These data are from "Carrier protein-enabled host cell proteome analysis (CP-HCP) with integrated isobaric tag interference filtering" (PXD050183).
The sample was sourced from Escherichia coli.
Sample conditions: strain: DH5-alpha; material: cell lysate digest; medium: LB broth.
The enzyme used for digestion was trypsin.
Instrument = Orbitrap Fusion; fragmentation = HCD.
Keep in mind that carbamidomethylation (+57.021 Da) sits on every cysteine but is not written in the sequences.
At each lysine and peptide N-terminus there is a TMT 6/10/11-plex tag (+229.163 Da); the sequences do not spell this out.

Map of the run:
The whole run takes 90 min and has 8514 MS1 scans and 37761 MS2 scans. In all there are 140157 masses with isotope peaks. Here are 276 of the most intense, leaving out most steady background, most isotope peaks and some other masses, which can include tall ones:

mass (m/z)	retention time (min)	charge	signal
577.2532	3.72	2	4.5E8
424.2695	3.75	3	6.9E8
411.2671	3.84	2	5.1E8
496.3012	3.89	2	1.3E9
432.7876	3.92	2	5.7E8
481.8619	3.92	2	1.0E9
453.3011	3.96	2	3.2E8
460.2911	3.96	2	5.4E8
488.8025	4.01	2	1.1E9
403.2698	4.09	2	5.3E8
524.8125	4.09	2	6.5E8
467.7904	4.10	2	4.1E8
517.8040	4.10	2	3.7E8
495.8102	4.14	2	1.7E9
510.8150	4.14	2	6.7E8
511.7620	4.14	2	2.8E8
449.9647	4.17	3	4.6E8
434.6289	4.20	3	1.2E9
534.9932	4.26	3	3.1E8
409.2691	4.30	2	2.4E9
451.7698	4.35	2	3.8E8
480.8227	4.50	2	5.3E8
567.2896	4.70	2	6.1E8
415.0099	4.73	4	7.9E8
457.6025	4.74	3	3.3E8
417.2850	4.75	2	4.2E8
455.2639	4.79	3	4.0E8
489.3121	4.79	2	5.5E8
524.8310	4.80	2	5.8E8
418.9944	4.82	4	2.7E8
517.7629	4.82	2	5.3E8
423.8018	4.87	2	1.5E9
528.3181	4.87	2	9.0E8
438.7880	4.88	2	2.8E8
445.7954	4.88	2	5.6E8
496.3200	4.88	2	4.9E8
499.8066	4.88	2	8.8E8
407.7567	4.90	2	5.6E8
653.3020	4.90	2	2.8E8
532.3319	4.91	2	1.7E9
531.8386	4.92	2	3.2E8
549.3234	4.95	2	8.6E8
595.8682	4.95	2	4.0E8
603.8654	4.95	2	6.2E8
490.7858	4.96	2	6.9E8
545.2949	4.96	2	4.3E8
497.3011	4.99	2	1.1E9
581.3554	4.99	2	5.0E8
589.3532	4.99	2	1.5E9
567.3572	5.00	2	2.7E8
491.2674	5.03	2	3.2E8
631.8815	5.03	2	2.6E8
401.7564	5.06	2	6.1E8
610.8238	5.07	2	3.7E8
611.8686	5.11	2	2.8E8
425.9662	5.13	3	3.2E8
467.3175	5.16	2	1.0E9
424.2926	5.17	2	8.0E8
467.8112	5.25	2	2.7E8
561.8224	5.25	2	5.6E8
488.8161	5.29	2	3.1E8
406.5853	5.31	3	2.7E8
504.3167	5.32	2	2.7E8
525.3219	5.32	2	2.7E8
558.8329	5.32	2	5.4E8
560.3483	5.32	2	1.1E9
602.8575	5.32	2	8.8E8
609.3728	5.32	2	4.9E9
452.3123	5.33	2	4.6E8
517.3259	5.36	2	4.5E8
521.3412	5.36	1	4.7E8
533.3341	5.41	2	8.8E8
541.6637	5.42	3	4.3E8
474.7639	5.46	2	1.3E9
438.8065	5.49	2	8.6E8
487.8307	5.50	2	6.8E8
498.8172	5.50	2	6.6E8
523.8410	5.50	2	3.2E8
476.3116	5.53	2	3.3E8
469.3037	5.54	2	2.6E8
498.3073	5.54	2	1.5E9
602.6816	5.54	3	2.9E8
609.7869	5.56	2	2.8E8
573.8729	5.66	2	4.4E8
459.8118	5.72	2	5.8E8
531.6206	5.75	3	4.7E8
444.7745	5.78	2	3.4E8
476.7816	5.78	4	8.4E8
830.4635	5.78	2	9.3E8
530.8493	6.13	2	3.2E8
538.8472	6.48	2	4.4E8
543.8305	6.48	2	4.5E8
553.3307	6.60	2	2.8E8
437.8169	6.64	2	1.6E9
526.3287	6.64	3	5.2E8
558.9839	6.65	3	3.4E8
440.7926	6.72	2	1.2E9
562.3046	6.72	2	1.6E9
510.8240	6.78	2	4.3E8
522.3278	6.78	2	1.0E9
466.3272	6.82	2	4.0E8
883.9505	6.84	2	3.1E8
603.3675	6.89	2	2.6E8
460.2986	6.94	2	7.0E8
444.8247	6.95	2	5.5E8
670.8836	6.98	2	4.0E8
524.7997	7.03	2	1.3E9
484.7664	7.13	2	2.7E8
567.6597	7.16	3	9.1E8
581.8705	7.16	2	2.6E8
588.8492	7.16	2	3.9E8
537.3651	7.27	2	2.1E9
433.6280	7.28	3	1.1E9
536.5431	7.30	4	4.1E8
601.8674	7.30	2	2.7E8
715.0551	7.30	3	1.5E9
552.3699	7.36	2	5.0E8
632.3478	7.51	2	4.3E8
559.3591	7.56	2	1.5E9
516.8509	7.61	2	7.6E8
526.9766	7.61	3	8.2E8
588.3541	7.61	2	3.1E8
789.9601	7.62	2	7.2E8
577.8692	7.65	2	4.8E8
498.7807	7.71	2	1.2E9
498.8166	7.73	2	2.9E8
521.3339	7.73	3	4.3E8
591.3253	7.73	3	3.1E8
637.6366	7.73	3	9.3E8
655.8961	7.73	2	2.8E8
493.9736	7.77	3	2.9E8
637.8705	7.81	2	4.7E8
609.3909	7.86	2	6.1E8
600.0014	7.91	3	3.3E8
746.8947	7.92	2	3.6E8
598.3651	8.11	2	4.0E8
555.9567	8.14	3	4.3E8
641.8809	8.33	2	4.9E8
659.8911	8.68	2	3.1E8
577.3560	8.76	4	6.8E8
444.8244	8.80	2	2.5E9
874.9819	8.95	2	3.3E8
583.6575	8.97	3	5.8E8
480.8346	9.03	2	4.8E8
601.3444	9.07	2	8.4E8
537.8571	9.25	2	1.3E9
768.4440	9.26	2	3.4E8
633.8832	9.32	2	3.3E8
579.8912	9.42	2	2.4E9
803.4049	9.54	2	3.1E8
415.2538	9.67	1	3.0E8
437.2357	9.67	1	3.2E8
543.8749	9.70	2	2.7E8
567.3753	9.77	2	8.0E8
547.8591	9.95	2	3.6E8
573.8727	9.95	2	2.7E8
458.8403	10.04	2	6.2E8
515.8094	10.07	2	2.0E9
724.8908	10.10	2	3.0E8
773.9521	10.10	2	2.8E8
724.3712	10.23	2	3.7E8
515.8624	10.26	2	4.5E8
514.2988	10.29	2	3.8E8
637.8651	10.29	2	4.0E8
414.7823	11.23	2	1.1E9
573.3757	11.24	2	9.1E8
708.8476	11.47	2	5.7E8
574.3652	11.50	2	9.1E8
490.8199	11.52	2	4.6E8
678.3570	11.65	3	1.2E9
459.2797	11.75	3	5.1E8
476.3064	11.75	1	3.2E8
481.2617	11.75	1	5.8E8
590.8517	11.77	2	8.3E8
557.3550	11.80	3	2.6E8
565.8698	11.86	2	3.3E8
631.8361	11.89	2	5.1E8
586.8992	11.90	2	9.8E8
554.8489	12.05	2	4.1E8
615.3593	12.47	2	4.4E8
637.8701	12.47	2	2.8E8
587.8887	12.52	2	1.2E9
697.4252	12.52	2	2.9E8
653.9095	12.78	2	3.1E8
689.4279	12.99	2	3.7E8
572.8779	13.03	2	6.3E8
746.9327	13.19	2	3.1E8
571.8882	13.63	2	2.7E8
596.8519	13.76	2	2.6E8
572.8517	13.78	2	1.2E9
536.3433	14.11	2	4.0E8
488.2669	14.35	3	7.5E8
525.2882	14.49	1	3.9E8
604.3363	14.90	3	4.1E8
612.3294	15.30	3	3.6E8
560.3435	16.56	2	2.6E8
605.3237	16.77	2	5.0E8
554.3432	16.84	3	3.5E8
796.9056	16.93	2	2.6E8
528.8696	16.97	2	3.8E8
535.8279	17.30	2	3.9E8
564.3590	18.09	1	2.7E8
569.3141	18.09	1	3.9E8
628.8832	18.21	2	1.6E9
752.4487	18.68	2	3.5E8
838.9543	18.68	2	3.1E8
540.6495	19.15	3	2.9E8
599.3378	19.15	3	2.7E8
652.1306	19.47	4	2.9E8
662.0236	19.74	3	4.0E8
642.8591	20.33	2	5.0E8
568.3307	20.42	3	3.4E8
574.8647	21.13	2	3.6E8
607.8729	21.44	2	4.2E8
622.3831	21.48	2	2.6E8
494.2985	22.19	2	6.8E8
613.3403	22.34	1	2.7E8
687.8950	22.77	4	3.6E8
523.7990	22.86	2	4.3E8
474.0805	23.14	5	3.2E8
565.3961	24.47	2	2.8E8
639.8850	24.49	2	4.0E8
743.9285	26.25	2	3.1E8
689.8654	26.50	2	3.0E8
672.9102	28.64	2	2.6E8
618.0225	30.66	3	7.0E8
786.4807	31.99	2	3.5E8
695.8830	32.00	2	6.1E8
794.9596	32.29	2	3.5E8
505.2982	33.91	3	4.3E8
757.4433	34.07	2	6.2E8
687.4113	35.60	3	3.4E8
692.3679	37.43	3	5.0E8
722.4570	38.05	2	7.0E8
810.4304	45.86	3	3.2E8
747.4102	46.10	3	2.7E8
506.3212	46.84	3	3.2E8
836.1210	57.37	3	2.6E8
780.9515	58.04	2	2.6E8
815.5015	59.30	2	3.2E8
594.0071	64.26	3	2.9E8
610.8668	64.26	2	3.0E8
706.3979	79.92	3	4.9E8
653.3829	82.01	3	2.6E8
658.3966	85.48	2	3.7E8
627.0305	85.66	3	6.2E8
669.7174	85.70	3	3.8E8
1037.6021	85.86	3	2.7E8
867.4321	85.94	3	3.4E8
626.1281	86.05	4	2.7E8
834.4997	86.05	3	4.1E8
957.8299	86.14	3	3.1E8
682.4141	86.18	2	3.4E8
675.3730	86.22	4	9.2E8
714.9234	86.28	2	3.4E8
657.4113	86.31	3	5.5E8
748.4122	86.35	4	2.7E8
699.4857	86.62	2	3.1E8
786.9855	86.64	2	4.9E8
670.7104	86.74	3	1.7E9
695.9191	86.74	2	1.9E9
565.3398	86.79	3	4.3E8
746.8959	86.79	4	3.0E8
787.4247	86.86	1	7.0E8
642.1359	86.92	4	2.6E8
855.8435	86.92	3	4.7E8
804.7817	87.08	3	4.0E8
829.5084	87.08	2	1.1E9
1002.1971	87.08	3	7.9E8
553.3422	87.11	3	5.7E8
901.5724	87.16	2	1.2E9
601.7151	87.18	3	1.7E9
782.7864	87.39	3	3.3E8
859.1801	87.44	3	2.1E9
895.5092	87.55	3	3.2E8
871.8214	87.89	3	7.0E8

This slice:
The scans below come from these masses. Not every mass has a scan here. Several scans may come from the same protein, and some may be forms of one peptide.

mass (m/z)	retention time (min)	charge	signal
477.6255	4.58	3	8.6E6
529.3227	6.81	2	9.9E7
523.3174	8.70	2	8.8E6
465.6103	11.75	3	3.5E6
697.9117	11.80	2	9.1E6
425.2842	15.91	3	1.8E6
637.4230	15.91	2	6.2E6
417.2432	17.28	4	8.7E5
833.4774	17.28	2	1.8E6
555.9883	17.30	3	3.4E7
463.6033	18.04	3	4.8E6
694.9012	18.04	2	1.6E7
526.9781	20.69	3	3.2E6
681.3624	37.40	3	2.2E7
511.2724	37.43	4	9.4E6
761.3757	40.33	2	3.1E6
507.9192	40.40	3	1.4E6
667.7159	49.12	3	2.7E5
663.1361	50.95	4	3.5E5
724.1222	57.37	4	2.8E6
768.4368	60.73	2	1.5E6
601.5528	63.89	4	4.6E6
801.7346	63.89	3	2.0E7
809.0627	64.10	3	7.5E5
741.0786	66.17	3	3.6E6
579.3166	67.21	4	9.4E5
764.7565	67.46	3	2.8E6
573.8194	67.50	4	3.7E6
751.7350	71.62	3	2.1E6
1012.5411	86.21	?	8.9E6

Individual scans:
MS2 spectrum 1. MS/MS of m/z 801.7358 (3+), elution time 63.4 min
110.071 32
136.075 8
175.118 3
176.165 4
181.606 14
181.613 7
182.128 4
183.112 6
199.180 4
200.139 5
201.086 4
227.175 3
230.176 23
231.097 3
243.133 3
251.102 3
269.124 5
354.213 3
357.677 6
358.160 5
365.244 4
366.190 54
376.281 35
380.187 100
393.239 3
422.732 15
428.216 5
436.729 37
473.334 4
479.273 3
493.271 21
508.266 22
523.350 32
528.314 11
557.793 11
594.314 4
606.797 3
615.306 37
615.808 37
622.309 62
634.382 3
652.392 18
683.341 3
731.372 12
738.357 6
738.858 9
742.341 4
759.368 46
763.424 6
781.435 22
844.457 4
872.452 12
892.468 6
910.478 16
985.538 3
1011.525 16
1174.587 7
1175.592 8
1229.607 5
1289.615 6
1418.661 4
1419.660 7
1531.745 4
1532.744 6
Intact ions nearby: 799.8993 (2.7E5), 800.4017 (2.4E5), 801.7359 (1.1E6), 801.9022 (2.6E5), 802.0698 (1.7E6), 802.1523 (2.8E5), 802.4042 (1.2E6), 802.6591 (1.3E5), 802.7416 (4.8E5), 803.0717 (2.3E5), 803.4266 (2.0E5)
Ion assignments: y1 = 376.281; y2 = 523.350; y3 = 652.392; y4 = 781.435; y5 = 910.478; y6 = 1011.525; y7 = 1174.587; y8 = 1289.615; y9 = 1418.661; y10 = 1531.745; b1 = 393.239; b2 = 508.266; b3 = 622.309; b4 = 759.368; b4++ = 380.187; b5 = 872.452; b5++ = 436.729; b6 = 985.538; b6++ = 493.271; b7++ = 557.793; b8 = 1229.607; b8++ = 615.306; y3-H2O = 634.382; y4-H2O = 763.424; y5-H2O = 892.468; b4-NH3 = 742.341; b5-NH3++ = 428.216; b8-NH3++ = 606.797; b10-H2O++ = 738.357; a1 = 365.244; a3 = 594.314; a4 = 731.372; a5 = 844.457; int LL-CO = 199.180; int LL = 227.175; int TE = 231.097; int LE = 243.133; int LED = 358.160; immonium H = 110.071; immonium Y = 136.075; b8++ M+1 = 615.808; b10-H2O++ M+1 = 738.858; y7 M+1 = 1175.592; y9 M+1 = 1419.660; y10 M+1 = 1532.744
Ranked matches:
1) YDNHLLEDYTEEEFK: 99%
Protein: Ribonucleoside-diphosphate reductase 1 subunit alpha (nrdA, P00452)

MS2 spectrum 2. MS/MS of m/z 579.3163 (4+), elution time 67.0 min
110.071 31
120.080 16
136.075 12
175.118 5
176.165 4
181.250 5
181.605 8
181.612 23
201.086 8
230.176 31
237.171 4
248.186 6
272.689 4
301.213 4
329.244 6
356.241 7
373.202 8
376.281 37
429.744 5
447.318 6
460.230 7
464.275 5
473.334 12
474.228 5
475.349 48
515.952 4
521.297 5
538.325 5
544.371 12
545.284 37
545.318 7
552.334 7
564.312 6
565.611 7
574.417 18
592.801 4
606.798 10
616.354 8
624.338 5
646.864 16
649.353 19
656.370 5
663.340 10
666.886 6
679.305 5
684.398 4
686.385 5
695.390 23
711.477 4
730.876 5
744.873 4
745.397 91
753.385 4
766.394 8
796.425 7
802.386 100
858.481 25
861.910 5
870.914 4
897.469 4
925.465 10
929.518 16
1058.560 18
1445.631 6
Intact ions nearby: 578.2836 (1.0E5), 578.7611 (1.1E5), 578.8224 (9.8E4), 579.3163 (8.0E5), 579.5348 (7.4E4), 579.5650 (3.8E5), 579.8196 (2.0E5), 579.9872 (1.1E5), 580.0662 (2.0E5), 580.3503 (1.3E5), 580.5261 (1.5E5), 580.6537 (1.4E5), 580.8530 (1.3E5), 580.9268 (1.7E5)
Ion assignments: no ion series assigned
Ranked matches: no peptide assigned

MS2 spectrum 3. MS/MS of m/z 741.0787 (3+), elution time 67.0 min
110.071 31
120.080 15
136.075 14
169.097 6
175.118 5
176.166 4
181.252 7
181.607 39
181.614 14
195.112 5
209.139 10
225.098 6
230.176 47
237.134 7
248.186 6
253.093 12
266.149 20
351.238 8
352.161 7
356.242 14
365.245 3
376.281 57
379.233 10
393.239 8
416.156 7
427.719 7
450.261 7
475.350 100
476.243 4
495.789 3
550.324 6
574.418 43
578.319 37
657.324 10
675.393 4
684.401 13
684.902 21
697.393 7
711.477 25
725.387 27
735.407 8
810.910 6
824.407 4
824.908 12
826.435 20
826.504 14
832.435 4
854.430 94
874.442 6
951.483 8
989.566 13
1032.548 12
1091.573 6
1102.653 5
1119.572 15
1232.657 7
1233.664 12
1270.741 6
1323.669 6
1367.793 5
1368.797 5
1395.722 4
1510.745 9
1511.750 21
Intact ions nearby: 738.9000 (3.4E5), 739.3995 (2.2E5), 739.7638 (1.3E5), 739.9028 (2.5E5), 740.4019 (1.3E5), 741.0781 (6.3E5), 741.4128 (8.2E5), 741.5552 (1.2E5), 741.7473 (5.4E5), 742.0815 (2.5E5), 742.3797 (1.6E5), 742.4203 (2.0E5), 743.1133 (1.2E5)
Ion assignments: y1 = 376.281; y2 = 475.350; y3 = 574.418; y4 = 711.477; y4++ = 356.242; y5 = 826.504; y6 = 989.566; y7 = 1102.653; y9 = 1270.741; y10 = 1367.793; y10++ = 684.401; b1 = 393.239; b2 = 450.261; b3 = 578.319; b4 = 725.387; b5 = 854.430; b6 = 951.483; b8 = 1119.572; b9 = 1232.657; b10 = 1395.722; b11 = 1510.745; b12++ = 824.407; y10-H2O++ = 675.393; a1 = 365.245; a3 = 550.324; a4 = 697.393; a5 = 826.435; a8 = 1091.573; precursor-NH3+++ = 735.407; int PA = 169.097; int PP = 195.112; int HV-CO = 209.139; int DH-CO = 225.098; int HV = 237.134; int DH = 253.093; int PPA = 266.149; int DHV = 352.161; int PPAL = 379.233; int YDH = 416.156; int PPALYD = 657.324; immonium H = 110.071; immonium F = 120.080; immonium Y = 136.075; y10++ M+1 = 684.902; y10 M+1 = 1368.797
Ranked matches:
1) YGQFEPPALYDHVVK: 99%
Protein: Ribonucleoside-diphosphate reductase 1 subunit alpha (nrdA, P00452)

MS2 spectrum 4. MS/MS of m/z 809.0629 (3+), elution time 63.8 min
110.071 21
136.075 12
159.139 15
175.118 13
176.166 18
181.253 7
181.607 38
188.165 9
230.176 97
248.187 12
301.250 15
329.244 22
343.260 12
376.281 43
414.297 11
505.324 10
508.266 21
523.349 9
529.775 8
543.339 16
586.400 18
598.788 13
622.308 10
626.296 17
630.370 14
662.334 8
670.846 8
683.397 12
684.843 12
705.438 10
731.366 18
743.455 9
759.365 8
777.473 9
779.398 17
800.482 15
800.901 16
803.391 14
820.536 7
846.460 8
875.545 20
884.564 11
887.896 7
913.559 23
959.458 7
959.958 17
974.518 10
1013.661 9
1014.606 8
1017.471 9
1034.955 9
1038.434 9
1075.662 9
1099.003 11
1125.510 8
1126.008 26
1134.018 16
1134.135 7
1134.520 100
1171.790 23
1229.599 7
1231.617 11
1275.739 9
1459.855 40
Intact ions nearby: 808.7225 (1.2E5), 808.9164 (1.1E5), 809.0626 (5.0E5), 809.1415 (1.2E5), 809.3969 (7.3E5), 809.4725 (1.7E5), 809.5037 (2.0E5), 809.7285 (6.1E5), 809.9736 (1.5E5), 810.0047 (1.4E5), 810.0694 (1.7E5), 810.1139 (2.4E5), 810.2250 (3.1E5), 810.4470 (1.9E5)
Ion assignments: y1 = 376.281; y2 = 523.349; y13++ = 959.458; b2 = 508.266; b3 = 622.308; b4 = 759.365; b8++ = 626.296; precursor-NH3+++ = 803.391; immonium H = 110.071; immonium Y = 136.075; y13++ M+1 = 959.958
Ranked matches:
1) YDNHLLEDYTEEEFK, carrying a sodium ion in place of a proton (+21.982 Da) at an undetermined site: 40%
2) anything else: 60%
Protein: Ribonucleoside-diphosphate reductase 1 subunit alpha (nrdA, P00452), if the peptide is right

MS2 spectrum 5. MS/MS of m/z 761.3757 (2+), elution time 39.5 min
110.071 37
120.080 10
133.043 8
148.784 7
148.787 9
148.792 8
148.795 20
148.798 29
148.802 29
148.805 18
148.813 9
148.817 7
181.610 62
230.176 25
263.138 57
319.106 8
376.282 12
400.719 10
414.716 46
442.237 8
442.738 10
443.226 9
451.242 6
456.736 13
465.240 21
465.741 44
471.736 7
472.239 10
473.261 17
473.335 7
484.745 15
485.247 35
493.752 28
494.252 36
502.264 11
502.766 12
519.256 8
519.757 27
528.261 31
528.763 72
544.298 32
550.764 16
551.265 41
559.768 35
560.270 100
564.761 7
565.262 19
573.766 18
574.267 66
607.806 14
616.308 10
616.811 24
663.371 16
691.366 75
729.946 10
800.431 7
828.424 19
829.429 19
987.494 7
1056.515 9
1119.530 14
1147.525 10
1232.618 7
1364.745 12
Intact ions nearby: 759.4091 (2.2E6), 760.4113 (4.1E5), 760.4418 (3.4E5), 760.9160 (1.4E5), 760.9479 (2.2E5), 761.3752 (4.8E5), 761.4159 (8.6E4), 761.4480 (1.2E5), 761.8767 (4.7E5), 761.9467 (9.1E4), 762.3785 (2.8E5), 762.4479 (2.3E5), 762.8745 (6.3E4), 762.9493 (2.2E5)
Ion assignments: y2 = 263.138; b3 = 473.261; b4 = 544.298; b5 = 691.366; b6 = 828.424; b6++ = 414.716; b7++ = 465.240; b8++ = 493.752; b9++ = 573.766; b8-H2O++ = 484.745; b9-H2O++ = 564.761; a5 = 663.371; a6 = 800.431; int TGC = 319.106; immonium H = 110.071; immonium F = 120.080; immonium C(cam) = 133.043; b6 M+1 = 829.429
Ranked matches:
1) GGEAFHTGCIPF: 99%
Protein: Ribonucleoside-diphosphate reductase 1 subunit alpha (nrdA, P00452)

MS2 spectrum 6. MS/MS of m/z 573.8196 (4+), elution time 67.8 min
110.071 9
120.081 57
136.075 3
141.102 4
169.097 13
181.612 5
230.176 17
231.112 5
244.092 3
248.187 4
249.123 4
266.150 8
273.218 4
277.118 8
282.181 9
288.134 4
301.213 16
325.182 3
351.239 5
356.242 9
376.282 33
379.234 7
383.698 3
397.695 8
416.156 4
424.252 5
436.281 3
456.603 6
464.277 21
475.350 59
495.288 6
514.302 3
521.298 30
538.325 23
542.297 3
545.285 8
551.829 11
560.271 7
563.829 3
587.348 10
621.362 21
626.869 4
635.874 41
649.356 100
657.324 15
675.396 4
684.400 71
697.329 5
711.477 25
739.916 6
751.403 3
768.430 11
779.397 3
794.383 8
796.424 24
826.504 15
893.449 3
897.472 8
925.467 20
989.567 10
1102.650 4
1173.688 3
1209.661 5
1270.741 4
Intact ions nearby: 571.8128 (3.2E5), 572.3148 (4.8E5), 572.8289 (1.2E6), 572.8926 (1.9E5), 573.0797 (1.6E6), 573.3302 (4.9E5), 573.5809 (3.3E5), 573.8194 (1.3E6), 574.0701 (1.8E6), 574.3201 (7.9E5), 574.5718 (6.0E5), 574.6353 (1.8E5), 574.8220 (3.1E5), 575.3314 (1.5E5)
Compared with scan 3, the neutral mass is about 71.04 Da heavier. The peaks in common include that scan's y2, y4, y4++, y5, y6, y7, y9 and y10++. Shifted by that mass: scan 3's b1 to 464.277 (b2 here), b2 to 521.298 (b3 here), b3 to 649.356 (b4 here), b4 to 796.424 (b5 here), b5 to 925.467 (b6 here).
Ion assignments: y1 = 376.282; y2 = 475.350; y4 = 711.477; y4++ = 356.242; y5 = 826.504; y6 = 989.567; y6++ = 495.288; y7 = 1102.650; y7++ = 551.829; y8 = 1173.688; y8++ = 587.348; y9 = 1270.741; y9++ = 635.874; y9+++ = 424.252; y10++ = 684.400; y10+++ = 456.603; b1 = 301.213; b2 = 464.277; b3 = 521.298; b4 = 649.356; b5 = 796.424; b6 = 925.467; y9-H2O++ = 626.869; y10-H2O++ = 675.396; y11-H2O++ = 739.916; b5-NH3 = 779.397; a2 = 436.281; a4 = 621.362; a5 = 768.430; a6 = 897.472; int PA-CO = 141.102; int PA = 169.097; int FE-CO = 249.123; int PPA = 266.150; int FE = 277.118; int PAL = 282.181; int PPAL = 379.234; int YDH = 416.156; int PPALY = 542.297; int PALYD = 560.271; int PPALYD = 657.324; immonium H = 110.071; immonium F = 120.081; immonium Y = 136.075
Ranked matches:
1) AYGQFEPPALYDHVVK: 99%
Protein: Ribonucleoside-diphosphate reductase 1 subunit alpha (nrdA, P00452)

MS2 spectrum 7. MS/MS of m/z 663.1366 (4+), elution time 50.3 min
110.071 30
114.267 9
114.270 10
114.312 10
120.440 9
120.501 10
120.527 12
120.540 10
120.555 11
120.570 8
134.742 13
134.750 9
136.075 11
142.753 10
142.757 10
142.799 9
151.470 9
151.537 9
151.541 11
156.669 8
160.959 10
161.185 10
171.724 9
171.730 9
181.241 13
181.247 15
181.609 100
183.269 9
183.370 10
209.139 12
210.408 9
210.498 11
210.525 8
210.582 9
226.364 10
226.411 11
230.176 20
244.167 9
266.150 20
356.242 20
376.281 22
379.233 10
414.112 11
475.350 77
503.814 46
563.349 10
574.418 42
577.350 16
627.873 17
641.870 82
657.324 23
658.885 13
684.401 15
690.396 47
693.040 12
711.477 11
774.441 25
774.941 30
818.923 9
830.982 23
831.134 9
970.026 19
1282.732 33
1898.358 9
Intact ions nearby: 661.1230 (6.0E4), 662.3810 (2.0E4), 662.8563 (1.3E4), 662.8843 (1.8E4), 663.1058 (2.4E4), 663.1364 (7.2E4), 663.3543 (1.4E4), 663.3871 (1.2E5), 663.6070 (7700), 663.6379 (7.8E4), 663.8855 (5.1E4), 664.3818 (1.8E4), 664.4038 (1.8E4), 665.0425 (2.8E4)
Compared with scan 6, this peptide measures about 357.27 Da heavier. Recurring here: scan 6's y1, y2, y4, y4++ and y10++. Shifted by that mass: that scan's b6 to 1282.732 (b7 here).
Ion assignments: y1 = 376.281; y2 = 475.350; y3 = 574.418; y4 = 711.477; y4++ = 356.242; y10++ = 684.401; b5++ = 503.814; b6++ = 577.350; b7 = 1282.732; b7++ = 641.870; b8++ = 690.396; b10++ = 774.441; b11++ = 830.982; b13++ = 970.026; precursor-NH3++++ = 658.885; immonium H = 110.071; immonium Y = 136.075; b10++ M+1 = 774.941
Ranked matches:
1) KAYGQFEPPALYDHVVK: 99%
Protein: Ribonucleoside-diphosphate reductase 1 subunit alpha (nrdA, P00452)

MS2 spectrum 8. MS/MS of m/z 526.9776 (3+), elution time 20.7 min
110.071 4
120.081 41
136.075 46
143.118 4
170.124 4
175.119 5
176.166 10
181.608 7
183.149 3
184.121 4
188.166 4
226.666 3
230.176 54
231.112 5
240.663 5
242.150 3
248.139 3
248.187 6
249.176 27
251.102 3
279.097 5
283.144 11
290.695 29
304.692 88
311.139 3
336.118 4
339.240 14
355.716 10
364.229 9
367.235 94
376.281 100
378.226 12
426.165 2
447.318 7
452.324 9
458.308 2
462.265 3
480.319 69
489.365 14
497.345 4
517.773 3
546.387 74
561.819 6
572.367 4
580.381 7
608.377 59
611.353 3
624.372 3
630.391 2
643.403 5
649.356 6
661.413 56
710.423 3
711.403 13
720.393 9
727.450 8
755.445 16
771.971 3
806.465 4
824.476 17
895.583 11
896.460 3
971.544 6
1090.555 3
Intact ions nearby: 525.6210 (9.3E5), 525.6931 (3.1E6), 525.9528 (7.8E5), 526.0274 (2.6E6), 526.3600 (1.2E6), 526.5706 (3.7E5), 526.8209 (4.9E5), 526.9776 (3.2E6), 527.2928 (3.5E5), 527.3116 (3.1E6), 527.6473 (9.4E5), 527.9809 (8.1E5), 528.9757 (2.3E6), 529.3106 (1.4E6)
Ion assignments: y1 = 376.281; y2 = 489.365; y3 = 546.387; y4 = 661.413; y5 = 824.476; y6 = 971.544; b1 = 367.235; b1++ = 184.121; b2 = 480.319; b2++ = 240.663; b3 = 608.377; b3++ = 304.692; b4 = 755.445; b4++ = 378.226; b7 = 1090.555; y4-H2O = 643.403; y5-H2O = 806.465; a1 = 339.240; a2 = 452.324; a3 = 580.381; a4 = 727.450; immonium H = 110.071; immonium F = 120.081; immonium Y = 136.075
Ranked matches:
1) HIQFYDGIK: 99%
Protein: Ribonucleoside-diphosphate reductase 1 subunit alpha (nrdA, P00452)

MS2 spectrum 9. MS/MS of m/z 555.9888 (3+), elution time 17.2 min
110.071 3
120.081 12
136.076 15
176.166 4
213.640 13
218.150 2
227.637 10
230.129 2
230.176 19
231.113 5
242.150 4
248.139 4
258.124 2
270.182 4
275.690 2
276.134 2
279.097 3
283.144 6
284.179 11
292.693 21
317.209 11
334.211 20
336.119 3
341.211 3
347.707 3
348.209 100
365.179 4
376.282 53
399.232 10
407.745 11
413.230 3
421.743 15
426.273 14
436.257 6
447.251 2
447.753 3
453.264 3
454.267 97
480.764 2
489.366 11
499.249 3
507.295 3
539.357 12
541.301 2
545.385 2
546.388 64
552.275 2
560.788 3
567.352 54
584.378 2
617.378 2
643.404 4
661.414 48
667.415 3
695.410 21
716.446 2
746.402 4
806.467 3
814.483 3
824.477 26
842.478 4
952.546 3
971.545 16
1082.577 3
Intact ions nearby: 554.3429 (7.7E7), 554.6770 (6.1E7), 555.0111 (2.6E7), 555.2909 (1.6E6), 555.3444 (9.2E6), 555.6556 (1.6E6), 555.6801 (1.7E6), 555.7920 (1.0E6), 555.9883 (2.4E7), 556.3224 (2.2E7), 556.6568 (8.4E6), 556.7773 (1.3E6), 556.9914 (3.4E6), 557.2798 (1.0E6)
Against scan 8, the neutral mass is about 87.03 Da heavier. The peaks in common include that scan's y1, y2, y3, y4, y5 and y6. Shifted by that mass, divided by the ion's charge: scan 8's b1 to 454.267 (b2 here), b1++ to 227.637 (b2++ here), b2 to 567.352 (b3 here), b2++ to 284.179 (b3++ here), b3 to 695.410 (b4 here).
Ion assignments: y1 = 376.282; y2 = 489.366; y3 = 546.388; y4 = 661.414; y5 = 824.477; y6 = 971.545; b1 = 317.209; b2 = 454.267; b2++ = 227.637; b3 = 567.352; b3++ = 284.179; b4 = 695.410; b4++ = 348.209; b5 = 842.478; b5++ = 421.743; b7++ = 560.788; y4-H2O = 643.404; y5-H2O = 806.467; y7-NH3 = 1082.577; y7-H2O++ = 541.301; b2-H2O = 436.257; b5-NH3++ = 413.230; b7-NH3++ = 552.275; a2 = 426.273; a3 = 539.357; a4 = 667.415; a5 = 814.483; immonium H = 110.071; immonium F = 120.081; immonium Y = 136.076
Ranked matches:
1) SHIQFYDGIK: 99%
Protein: Ribonucleoside-diphosphate reductase 1 subunit alpha (nrdA, P00452)

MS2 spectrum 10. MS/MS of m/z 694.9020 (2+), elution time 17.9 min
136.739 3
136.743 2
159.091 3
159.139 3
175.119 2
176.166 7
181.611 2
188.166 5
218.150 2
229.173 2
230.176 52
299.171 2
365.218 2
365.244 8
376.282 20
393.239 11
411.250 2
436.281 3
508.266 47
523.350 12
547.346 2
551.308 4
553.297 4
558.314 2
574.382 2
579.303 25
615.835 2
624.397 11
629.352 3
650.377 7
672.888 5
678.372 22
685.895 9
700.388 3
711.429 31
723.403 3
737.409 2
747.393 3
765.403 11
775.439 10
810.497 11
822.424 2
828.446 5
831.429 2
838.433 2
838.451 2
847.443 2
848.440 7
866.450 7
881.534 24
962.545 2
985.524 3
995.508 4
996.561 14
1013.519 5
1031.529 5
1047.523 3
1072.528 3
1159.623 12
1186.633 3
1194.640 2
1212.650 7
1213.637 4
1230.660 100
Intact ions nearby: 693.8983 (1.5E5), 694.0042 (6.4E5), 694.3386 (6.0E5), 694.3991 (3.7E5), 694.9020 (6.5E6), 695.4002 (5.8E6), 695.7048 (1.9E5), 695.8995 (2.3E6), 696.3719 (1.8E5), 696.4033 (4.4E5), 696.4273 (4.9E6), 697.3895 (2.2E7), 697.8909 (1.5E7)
Ion assignments: y1 = 376.282; y2 = 523.350; y3 = 624.397; y4 = 711.429; y5 = 810.497; y6 = 881.534; y7 = 996.561; b1 = 393.239; b2 = 508.266; b3 = 579.303; b4 = 678.372; b5 = 765.403; b6 = 866.450; b7 = 1013.519; b5-H2O = 747.393; b6-H2O = 848.440; b7-H2O = 995.508; a1 = 365.244; a3 = 551.308; a4 = 650.377; a5 = 737.409; a7 = 985.524; precursor-H2O++ = 685.895
Ranked matches:
1) YDAVSTFK: 99%
Protein: Ribonucleoside-diphosphate reductase 1 subunit alpha (nrdA, P00452)

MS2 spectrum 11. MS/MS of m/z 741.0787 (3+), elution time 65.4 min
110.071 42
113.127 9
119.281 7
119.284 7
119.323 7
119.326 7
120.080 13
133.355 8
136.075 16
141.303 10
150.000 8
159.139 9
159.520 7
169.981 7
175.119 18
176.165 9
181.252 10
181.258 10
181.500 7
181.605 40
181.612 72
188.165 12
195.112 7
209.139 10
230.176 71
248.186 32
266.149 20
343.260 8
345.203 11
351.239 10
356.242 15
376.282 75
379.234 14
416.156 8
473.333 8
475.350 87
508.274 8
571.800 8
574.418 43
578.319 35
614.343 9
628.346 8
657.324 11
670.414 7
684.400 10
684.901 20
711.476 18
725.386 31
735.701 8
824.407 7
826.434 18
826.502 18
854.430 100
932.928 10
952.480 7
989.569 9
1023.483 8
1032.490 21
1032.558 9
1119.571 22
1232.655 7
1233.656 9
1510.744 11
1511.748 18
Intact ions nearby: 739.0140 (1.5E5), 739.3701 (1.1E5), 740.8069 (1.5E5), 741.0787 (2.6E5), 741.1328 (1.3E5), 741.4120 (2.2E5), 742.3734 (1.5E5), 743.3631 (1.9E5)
Same precursor as scan 3, but 2 min earlier. The peaks in common include that scan's y1, y2, y3, y4, y4++, y5, y6 and y10++.
Ion assignments: y1 = 376.282; y2 = 475.350; y3 = 574.418; y4 = 711.476; y4++ = 356.242; y5 = 826.502; y6 = 989.569; y10++ = 684.400; b3 = 578.319; b4 = 725.386; b5 = 854.430; b8 = 1119.571; b9 = 1232.655; b11 = 1510.744; b12++ = 824.407; a5 = 826.434; int PP = 195.112; int PPA = 266.149; int PPAL = 379.234; int YDH = 416.156; int PPALYD = 657.324; immonium H = 110.071; immonium F = 120.080; immonium Y = 136.075; b9 M+1 = 1233.656; b11 M+1 = 1511.748
Ranked matches:
1) YGQFEPPALYDHVVK: 99%
Protein: Ribonucleoside-diphosphate reductase 1 subunit alpha (nrdA, P00452)

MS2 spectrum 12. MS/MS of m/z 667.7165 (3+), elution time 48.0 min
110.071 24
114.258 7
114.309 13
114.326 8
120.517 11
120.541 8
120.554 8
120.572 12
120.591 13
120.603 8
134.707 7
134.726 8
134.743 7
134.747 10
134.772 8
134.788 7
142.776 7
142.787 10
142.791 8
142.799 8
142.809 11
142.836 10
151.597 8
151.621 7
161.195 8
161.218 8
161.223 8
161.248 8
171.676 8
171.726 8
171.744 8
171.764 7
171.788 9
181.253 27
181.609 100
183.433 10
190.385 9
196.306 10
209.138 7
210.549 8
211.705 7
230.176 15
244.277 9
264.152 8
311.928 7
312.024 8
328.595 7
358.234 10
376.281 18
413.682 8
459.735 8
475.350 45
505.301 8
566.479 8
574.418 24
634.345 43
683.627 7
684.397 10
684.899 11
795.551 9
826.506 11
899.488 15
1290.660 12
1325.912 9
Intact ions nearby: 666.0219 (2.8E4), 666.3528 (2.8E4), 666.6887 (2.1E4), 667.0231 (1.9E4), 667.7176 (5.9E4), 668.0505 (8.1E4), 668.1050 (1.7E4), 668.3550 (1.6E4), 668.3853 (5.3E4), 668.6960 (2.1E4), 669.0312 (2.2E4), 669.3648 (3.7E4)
Relative to scan 3, this peptide measures about 220.09 Da lighter. Recurring here: that scan's y1, y2, y3, y5 and y10++. Moved by the same mass: scan 3's b3 to 358.234 (b1 here), b4 to 505.301 (b2 here), b5 to 634.345 (b3 here), b8 to 899.488 (b6 here), b11 to 1290.660 (b9 here).
Ion assignments: y1 = 376.281; y2 = 475.350; y3 = 574.418; y5 = 826.506; y10++ = 684.397; b1 = 358.234; b2 = 505.301; b3 = 634.345; b6 = 899.488; b9 = 1290.660; immonium H = 110.071; y10++ M+1 = 684.899
Ranked matches:
1) QFEPPALYDHVVK: 99%
Protein: Ribonucleoside-diphosphate reductase 1 subunit alpha (nrdA, P00452)

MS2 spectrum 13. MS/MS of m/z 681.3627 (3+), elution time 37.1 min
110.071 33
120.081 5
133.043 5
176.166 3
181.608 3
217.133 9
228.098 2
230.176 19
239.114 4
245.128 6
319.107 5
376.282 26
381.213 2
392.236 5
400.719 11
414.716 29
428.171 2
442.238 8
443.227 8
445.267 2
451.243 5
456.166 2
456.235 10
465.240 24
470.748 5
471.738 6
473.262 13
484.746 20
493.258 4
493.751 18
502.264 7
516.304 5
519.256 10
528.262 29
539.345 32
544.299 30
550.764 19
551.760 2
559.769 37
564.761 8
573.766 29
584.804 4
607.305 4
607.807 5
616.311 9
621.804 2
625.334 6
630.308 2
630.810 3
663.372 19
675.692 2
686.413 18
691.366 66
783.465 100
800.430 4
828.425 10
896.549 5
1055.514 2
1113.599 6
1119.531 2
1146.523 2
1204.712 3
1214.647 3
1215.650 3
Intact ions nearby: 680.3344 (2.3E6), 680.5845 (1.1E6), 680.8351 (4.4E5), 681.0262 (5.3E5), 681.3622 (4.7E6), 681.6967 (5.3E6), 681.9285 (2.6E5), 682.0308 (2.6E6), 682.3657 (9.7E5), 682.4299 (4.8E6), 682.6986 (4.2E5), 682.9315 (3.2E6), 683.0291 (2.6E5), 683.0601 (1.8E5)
Relative to scan 5, this peptide measures about 520.33 Da heavier. Recurring here: scan 5's b3, b4, b5, b6, b6++, b7++, b8++ and b9++. Shifted by that mass: scan 5's y2 to 783.465 (y4 here).
Ion assignments: y1 = 376.282; y2 = 539.345; y3 = 686.413; y4 = 783.465; y4++ = 392.236; y5 = 896.549; y7 = 1113.599; y8 = 1214.647; b3 = 473.262; b4 = 544.299; b5 = 691.366; b6 = 828.425; b6++ = 414.716; b7++ = 465.240; b8++ = 493.751; b9 = 1146.523; b9++ = 573.766; b10++ = 630.308; b7-H2O++ = 456.235; b8-H2O++ = 484.746; b9-H2O++ = 564.761; a3 = 445.267; a4 = 516.304; a5 = 663.372; a6 = 800.430; precursor-NH3+++ = 675.692; int PF-CO = 217.133; int HT = 239.114; int PF = 245.128; int TGC = 319.107; int HTGC = 456.166; immonium H = 110.071; immonium F = 120.081; immonium C(cam) = 133.043; y8 M+1 = 1215.650
Ranked matches:
1) GGEAFHTGCIPFYK: 99%
Protein: Ribonucleoside-diphosphate reductase 1 subunit alpha (nrdA, P00452)

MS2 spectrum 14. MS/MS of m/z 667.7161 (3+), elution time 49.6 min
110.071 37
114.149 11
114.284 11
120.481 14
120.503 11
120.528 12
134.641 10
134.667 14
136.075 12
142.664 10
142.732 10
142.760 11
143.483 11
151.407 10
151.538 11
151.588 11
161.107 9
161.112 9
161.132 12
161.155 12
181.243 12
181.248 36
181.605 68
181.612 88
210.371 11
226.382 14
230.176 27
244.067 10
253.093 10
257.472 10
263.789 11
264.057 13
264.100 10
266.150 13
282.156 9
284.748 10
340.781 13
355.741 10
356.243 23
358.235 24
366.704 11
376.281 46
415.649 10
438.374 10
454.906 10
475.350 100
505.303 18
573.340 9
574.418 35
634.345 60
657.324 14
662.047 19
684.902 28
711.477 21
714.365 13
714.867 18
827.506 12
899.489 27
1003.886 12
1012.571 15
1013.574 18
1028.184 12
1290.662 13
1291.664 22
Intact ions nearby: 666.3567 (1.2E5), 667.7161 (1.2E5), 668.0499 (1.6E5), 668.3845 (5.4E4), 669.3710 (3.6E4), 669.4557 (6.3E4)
Same precursor as scan 12, but 2 min later. Shared peaks include that scan's b1, b2, b3, b6, b9, y1, y2 and y3.
Ion assignments: y1 = 376.281; y2 = 475.350; y3 = 574.418; y4 = 711.477; y4++ = 356.243; b1 = 358.235; b2 = 505.303; b3 = 634.345; b6 = 899.489; b7 = 1012.571; b9 = 1290.662; b10++ = 714.365; precursor-NH3+++ = 662.047; int PPA = 266.150; immonium H = 110.071; immonium Y = 136.075; b10++ M+1 = 714.867; b7 M+1 = 1013.574
Ranked matches:
1) QFEPPALYDHVVK: 99%
Protein: Ribonucleoside-diphosphate reductase 1 subunit alpha (nrdA, P00452)

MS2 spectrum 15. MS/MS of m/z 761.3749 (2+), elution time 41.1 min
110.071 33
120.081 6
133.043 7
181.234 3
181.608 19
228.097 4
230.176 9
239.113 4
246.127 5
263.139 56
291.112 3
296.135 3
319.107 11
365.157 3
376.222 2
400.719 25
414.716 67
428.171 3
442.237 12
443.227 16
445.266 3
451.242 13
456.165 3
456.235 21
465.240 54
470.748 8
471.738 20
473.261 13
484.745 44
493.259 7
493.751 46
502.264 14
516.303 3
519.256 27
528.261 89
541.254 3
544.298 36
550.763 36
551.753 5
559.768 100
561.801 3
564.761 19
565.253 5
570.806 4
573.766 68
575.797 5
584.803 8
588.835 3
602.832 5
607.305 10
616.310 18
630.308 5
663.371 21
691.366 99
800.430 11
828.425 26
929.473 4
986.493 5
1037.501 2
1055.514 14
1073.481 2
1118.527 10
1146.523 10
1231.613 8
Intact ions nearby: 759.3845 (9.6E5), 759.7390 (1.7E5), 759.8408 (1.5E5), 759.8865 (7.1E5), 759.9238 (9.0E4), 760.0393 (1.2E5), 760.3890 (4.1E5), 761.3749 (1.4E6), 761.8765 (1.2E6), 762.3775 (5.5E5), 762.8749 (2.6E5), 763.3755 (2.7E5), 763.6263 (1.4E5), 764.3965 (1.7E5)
The same precursor as scan 5, but 2 min later. Shared peaks include scan 5's b4, b5, b6, b6++, b7++, b8++, b9++ and y2.
Ion assignments: y2 = 263.139; y3 = 376.222; b3 = 473.261; b4 = 544.298; b5 = 691.366; b6 = 828.425; b6++ = 414.716; b7 = 929.473; b7++ = 465.240; b8 = 986.493; b8++ = 493.751; b9 = 1146.523; b9++ = 573.766; b10++ = 630.308; b7-H2O++ = 456.235; b8-H2O++ = 484.745; b9-H2O++ = 564.761; a3 = 445.266; a4 = 516.303; a5 = 663.371; a6 = 800.430; a9 = 1118.527; int HT = 239.113; int HTG = 296.135; int TGC = 319.107; int HTGC = 456.165; immonium H = 110.071; immonium F = 120.081; immonium C(cam) = 133.043
Ranked matches:
1) GGEAFHTGCIPF: 99%
Protein: Ribonucleoside-diphosphate reductase 1 subunit alpha (nrdA, P00452)

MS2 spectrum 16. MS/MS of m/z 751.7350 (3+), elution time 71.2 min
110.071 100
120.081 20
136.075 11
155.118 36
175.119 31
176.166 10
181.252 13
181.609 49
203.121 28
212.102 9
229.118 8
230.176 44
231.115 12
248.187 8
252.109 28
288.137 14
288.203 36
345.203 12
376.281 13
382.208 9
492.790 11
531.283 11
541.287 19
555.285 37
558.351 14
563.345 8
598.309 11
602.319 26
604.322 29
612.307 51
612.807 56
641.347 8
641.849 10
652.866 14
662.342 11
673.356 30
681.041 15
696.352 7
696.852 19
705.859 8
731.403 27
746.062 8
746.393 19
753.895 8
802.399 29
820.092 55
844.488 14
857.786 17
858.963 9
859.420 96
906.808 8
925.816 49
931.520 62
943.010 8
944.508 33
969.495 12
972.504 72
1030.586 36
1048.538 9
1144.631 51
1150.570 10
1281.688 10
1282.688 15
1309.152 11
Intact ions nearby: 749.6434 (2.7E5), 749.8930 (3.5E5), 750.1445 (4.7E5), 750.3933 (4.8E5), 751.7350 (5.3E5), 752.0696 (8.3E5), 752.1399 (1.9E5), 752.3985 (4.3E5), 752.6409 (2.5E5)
Ion assignments: y1 = 175.119; y2 = 288.203; y6 = 731.403; y7 = 844.488; y8 = 931.520; y9 = 1030.586; y10 = 1144.631; y11 = 1281.688; y11++ = 641.347; b1 = 345.203; b2 = 531.283; b3 = 602.319; b4 = 673.356; b5 = 802.399; b6 = 859.420; b7 = 972.504; b8++ = 555.285; b9++ = 612.307; b11-H2O++ = 696.352; b11-NH3++ = 696.852; a7 = 944.508; precursor-NH3+++ = 746.062; int VE = 229.118; int HN = 252.109; immonium H = 110.071; b9++ M+1 = 612.807; y11++ M+1 = 641.849; precursor-NH3+++ M+1 = 746.393; y11 M+1 = 1282.688
Ranked matches:
1) DWAAEGLHNVSISQVELR: 99%
Protein: Ribonucleoside-diphosphate reductase 1 subunit alpha (nrdA, P00452)

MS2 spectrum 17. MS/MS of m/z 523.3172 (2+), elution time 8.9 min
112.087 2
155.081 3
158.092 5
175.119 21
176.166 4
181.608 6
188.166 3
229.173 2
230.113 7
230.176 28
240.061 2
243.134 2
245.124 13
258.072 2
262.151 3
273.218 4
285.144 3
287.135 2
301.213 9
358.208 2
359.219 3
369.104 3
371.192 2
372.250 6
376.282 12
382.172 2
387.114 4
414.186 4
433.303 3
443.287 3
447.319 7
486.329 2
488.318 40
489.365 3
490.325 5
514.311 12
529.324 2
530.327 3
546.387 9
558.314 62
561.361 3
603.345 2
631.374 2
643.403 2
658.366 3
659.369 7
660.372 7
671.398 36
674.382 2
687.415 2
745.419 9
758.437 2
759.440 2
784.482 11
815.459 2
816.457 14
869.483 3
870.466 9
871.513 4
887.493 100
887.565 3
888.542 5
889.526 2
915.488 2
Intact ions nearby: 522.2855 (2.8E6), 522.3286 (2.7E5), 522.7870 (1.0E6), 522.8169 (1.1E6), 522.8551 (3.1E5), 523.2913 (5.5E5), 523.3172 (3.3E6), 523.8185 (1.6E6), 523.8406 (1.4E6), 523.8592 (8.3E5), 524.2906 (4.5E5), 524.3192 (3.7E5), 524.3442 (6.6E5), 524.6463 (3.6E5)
Ion assignments: y1 = 175.119; y2 = 262.151; y4 = 488.318; y5 = 603.345; y6 = 674.382; y7 = 745.419; b1 = 301.213; b2 = 372.250; b3 = 443.287; b4 = 558.314; b5 = 671.398; b6 = 784.482; b7 = 871.513; y1-NH3 = 158.092; y2-NH3 = 245.124; y3-NH3 = 358.208; a1 = 273.218; a5 = 643.403; precursor-H2O++ = 514.311; int AADL = 371.192; immonium R-NH3 = 112.087
Ranked matches:
1) AAADLISR: 99%
Protein: Ribonucleoside-diphosphate reductase 1 subunit alpha (nrdA, P00452)

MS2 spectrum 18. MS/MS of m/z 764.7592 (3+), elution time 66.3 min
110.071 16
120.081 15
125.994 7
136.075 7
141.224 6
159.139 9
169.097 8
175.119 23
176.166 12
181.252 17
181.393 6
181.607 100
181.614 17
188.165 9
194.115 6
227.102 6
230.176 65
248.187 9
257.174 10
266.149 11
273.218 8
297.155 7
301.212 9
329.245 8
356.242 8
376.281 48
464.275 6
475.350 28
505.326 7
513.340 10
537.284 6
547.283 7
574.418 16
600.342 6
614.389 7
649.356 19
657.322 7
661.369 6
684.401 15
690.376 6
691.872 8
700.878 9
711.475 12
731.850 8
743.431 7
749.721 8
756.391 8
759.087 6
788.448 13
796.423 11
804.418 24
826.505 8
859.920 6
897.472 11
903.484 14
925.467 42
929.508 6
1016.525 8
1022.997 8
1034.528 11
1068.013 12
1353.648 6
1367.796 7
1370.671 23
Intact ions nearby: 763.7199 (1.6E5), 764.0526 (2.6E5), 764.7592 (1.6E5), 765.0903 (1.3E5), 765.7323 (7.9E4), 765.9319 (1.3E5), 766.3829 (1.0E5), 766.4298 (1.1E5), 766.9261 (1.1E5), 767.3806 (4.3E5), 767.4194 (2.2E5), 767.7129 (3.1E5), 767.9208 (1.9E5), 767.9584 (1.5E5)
Same neutral mass as scan 6, in a different charge state, but 2 min earlier. Recurring here: scan 6's b5, b6, y1, y2, y4, y4++, y5 and y10++.
Ion assignments: y1 = 376.281; y2 = 475.350; y3 = 574.418; y4 = 711.475; y4++ = 356.242; y5 = 826.505; y10 = 1367.796; y10++ = 684.401; b1 = 301.212; b2 = 464.275; b4 = 649.356; b5 = 796.423; b6 = 925.467; b13++ = 859.920; a1 = 273.218; a6 = 897.472; precursor-NH3+++ = 759.087; int PPA = 266.149; immonium H = 110.071; immonium F = 120.081; immonium Y = 136.075
Ranked matches:
1) AYGQFEPPALYDHVVK: 99%
Protein: Ribonucleoside-diphosphate reductase 1 subunit alpha (nrdA, P00452)

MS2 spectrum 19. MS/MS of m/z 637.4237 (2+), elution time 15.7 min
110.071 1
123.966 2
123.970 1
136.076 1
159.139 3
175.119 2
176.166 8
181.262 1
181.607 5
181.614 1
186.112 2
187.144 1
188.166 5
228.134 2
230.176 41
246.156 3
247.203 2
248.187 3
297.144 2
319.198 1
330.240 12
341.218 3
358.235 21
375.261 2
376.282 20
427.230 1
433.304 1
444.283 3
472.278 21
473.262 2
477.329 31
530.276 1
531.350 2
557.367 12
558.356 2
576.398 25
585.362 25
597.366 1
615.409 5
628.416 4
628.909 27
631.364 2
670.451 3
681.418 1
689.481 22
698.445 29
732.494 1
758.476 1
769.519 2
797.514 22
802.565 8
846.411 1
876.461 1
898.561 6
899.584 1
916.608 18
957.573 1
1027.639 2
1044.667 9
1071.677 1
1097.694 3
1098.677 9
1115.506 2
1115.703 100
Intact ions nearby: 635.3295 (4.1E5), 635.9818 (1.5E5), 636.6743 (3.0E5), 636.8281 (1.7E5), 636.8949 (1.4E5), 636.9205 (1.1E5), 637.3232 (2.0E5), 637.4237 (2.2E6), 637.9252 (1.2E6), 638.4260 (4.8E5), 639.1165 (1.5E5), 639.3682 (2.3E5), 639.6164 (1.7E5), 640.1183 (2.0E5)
Ion assignments: y1 = 376.282; y2 = 477.329; y3 = 576.398; y4 = 689.481; y5 = 802.565; y6 = 916.608; b1 = 358.235; b2 = 472.278; b3 = 585.362; b4 = 698.445; b5 = 797.514; b6 = 898.561; y6-NH3 = 899.584; b4-NH3 = 681.418; a1 = 330.240; a2 = 444.283; a3 = 557.367; a4 = 670.451; a5 = 769.519; precursor-H2O++ = 628.416; precursor-NH3++ = 628.909
Ranked matches:
1) QNLLVTK: 99%
Protein: Ribonucleoside-diphosphate reductase 1 subunit alpha (nrdA, P00452)

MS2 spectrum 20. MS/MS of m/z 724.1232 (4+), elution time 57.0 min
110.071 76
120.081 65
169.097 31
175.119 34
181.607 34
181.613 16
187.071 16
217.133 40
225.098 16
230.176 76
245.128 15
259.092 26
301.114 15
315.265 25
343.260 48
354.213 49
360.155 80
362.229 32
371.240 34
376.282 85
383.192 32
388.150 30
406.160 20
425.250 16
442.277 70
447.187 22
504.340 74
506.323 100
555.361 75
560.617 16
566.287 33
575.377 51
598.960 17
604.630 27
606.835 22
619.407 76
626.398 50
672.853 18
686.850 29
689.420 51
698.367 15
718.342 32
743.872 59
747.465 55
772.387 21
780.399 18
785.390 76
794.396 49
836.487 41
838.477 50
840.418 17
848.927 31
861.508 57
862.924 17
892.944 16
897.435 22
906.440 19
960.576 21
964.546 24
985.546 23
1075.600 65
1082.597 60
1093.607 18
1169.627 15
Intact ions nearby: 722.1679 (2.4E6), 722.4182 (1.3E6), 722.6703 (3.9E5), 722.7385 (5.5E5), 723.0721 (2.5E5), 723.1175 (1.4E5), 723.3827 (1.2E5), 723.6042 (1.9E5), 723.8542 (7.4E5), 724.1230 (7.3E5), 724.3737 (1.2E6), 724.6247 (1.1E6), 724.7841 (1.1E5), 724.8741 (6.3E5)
Ion assignments: y1 = 175.119; y3 = 371.240; y4 = 442.277; y5 = 555.361; y6 = 626.398; y7++ = 362.229; y8 = 838.477; y9 = 985.546; y10 = 1082.597; y11 = 1169.627; b1 = 343.260; b2 = 506.323; b3 = 619.407; b4 = 747.465; b5 = 861.508; b6 = 960.576; b7 = 1075.600; b8++ = 606.835; b9++ = 686.850; b10++ = 743.872; b11++ = 794.396; b12++ = 862.924; b13++ = 906.440; b13+++ = 604.630; y3-NH3 = 354.213; y4-NH3 = 425.250; b11-H2O++ = 785.390; b13-H2O++ = 897.435; a1 = 315.265; int PA = 169.097; int PF-CO = 217.133; int HS = 225.098; int PF = 245.128; int PFD = 360.155; int SPFD = 447.187; immonium H = 110.071; immonium F = 120.081
Ranked matches:
1) IYIQNVDHCNTHSPFDPAIAPVR: 99%
Protein: Ribonucleoside-diphosphate reductase 1 subunit alpha (nrdA, P00452)

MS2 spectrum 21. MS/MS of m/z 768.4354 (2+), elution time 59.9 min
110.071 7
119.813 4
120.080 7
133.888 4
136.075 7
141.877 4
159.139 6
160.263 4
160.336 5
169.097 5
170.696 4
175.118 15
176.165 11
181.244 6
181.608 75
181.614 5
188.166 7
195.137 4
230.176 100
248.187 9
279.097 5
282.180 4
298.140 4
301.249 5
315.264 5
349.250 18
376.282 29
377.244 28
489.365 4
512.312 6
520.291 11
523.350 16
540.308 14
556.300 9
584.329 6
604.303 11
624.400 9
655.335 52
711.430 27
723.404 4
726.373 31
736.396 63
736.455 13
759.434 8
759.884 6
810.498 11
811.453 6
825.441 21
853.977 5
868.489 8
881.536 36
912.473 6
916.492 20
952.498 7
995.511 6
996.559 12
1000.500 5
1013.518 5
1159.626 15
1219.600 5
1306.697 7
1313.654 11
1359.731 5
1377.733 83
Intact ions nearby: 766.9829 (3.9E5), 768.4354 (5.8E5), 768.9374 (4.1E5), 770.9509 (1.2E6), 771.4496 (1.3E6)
Relative to scan 10, the neutral mass is about 147.07 Da heavier. Shared peaks include scan 10's y1, y2, y3, y4, y5, y6 and y7. Shifted by that mass: scan 10's b1 to 540.308 (b2 here), b2 to 655.335 (b3 here), b3 to 726.373 (b4 here), b4 to 825.441 (b5 here), b5 to 912.473 (b6 here).
Ion assignments: y1 = 376.282; y2 = 523.350; y3 = 624.400; y4 = 711.430; y5 = 810.498; y6 = 881.536; y7 = 996.559; y8 = 1159.626; b1 = 377.244; b2 = 540.308; b3 = 655.335; b4 = 726.373; b5 = 825.441; b6 = 912.473; b7 = 1013.518; b7-H2O = 995.511; a1 = 349.250; a2 = 512.312; precursor-H2O++ = 759.434; immonium F = 120.080; immonium Y = 136.075
Ranked matches:
1) FYDAVSTFK: 99%
Protein: Ribonucleoside-diphosphate reductase 1 subunit alpha (nrdA, P00452)

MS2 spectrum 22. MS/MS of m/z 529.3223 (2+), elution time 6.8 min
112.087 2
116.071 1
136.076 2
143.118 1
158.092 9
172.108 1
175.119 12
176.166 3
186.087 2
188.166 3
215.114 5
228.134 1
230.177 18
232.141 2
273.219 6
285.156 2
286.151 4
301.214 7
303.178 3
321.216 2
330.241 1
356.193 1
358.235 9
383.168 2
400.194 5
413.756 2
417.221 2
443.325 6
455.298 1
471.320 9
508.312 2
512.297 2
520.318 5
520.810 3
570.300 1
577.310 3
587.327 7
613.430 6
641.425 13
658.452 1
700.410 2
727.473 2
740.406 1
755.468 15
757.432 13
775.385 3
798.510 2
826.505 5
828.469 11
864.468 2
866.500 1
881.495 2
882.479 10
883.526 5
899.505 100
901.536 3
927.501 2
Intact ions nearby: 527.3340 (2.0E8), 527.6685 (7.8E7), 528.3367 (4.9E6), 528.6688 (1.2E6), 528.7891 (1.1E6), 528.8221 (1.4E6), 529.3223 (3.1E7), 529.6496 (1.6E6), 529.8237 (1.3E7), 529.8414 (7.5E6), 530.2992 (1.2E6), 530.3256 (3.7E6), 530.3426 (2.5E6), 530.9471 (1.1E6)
Ion assignments: y1 = 175.119; y2 = 232.141; y3 = 303.178; y4 = 417.221; y6 = 587.327; y7 = 700.410; y8 = 757.432; b5 = 641.425; b6 = 755.468; b7 = 826.505; b8 = 883.526; y1-NH3 = 158.092; y2-NH3 = 215.114; y3-NH3 = 286.151; y4-NH3 = 400.194; y6-NH3 = 570.300; y8-NH3 = 740.406; b8-NH3 = 866.500; a7 = 798.510; precursor-H2O++ = 520.318; precursor-NH3++ = 520.810; int GIG = 228.134; int GIN = 285.156; int GINA = 356.193; immonium R-NH3 = 112.087
Ranked matches:
1) AGIGINAGR: 99%
Protein: Ribonucleoside-diphosphate reductase 1 subunit alpha (nrdA, P00452)

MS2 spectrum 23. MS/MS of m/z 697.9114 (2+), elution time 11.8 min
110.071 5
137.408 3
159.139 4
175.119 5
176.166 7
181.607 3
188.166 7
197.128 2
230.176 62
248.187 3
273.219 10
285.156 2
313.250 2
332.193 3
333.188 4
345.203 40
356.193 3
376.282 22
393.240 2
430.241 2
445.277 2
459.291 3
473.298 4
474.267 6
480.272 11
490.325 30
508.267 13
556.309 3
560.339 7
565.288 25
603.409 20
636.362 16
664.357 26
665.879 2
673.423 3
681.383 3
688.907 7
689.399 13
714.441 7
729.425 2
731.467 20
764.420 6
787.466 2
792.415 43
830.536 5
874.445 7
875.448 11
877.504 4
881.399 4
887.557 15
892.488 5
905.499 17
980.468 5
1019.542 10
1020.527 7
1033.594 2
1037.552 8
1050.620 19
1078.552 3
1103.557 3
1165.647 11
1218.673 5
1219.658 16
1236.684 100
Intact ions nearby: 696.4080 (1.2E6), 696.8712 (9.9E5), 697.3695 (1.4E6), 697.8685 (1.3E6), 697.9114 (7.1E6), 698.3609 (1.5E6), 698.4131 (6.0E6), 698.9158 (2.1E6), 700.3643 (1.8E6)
Ion assignments: y1 = 376.282; y2 = 490.325; y3 = 603.409; y4 = 731.467; y5 = 830.536; y6 = 887.557; y7 = 1050.620; b1 = 345.203; b2 = 508.267; b3 = 565.288; b4 = 664.357; b5 = 792.415; b6 = 905.499; b7 = 1019.542; y2-NH3 = 473.298; y4-NH3 = 714.441; y7-NH3 = 1033.594; a2 = 480.272; a4 = 636.362; a5 = 764.420; a6 = 877.504; precursor-H2O++ = 688.907; precursor-NH3++ = 689.399; int GVQ = 285.156
Ranked matches:
1) DYGVQINK: 99%
Protein: Ribonucleoside-diphosphate reductase 1 subunit alpha (nrdA, P00452)

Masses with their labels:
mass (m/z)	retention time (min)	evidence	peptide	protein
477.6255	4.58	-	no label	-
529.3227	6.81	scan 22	AGIGINAGR	nrdA
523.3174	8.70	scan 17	AAADLISR	nrdA
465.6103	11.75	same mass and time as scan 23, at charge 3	DYGVQINK	nrdA
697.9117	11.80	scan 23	DYGVQINK	nrdA
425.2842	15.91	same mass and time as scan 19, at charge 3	QNLLVTK	nrdA
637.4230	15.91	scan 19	QNLLVTK	nrdA
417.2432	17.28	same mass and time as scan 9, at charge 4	SHIQFYDGIK	nrdA
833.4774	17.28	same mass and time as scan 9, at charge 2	SHIQFYDGIK	nrdA
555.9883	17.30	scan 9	SHIQFYDGIK	nrdA
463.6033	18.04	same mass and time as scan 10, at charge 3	YDAVSTFK	nrdA
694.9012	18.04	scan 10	YDAVSTFK	nrdA
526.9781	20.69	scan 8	HIQFYDGIK	nrdA
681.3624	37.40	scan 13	GGEAFHTGCIPFYK	nrdA
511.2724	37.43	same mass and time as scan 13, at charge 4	GGEAFHTGCIPFYK	nrdA
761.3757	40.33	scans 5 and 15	GGEAFHTGCIPF	nrdA
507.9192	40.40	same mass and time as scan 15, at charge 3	GGEAFHTGCIPF	nrdA
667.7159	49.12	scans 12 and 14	QFEPPALYDHVVK	nrdA
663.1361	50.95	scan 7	KAYGQFEPPALYDHVVK	nrdA
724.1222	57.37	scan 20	IYIQNVDHCNTHSPFDPAIAPVR	nrdA
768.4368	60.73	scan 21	FYDAVSTFK	nrdA
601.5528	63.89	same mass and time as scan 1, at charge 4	YDNHLLEDYTEEEFK	nrdA
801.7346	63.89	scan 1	YDNHLLEDYTEEEFK	nrdA
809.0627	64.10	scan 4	YDNHLLEDYTEEEFK and a sodium ion in place of a proton (+21.982 Da), position not fixed by the fragments (only a guess)	nrdA, if the peptide is right
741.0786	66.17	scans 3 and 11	YGQFEPPALYDHVVK	nrdA
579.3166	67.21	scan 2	no label	-
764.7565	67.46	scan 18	AYGQFEPPALYDHVVK	nrdA
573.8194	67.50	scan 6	AYGQFEPPALYDHVVK	nrdA
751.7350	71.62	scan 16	DWAAEGLHNVSISQVELR	nrdA
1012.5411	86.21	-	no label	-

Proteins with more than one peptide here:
- Scans 1, 3, 5, 6, 7, 8, 9, 10, 11, 12, 13, 14, 15, 16, 17, 18, 19, 20, 21, 22 and 23: 17 peptides of Ribonucleoside-diphosphate reductase 1 subunit alpha (nrdA, P00452). These scans cover residues 3-9, 27-54, 65-72, 92-108, 115-129, 196-204, 252-260, 270-283, 334-341 and 412-434 of its 761 residues. Scan 4 may belong here too.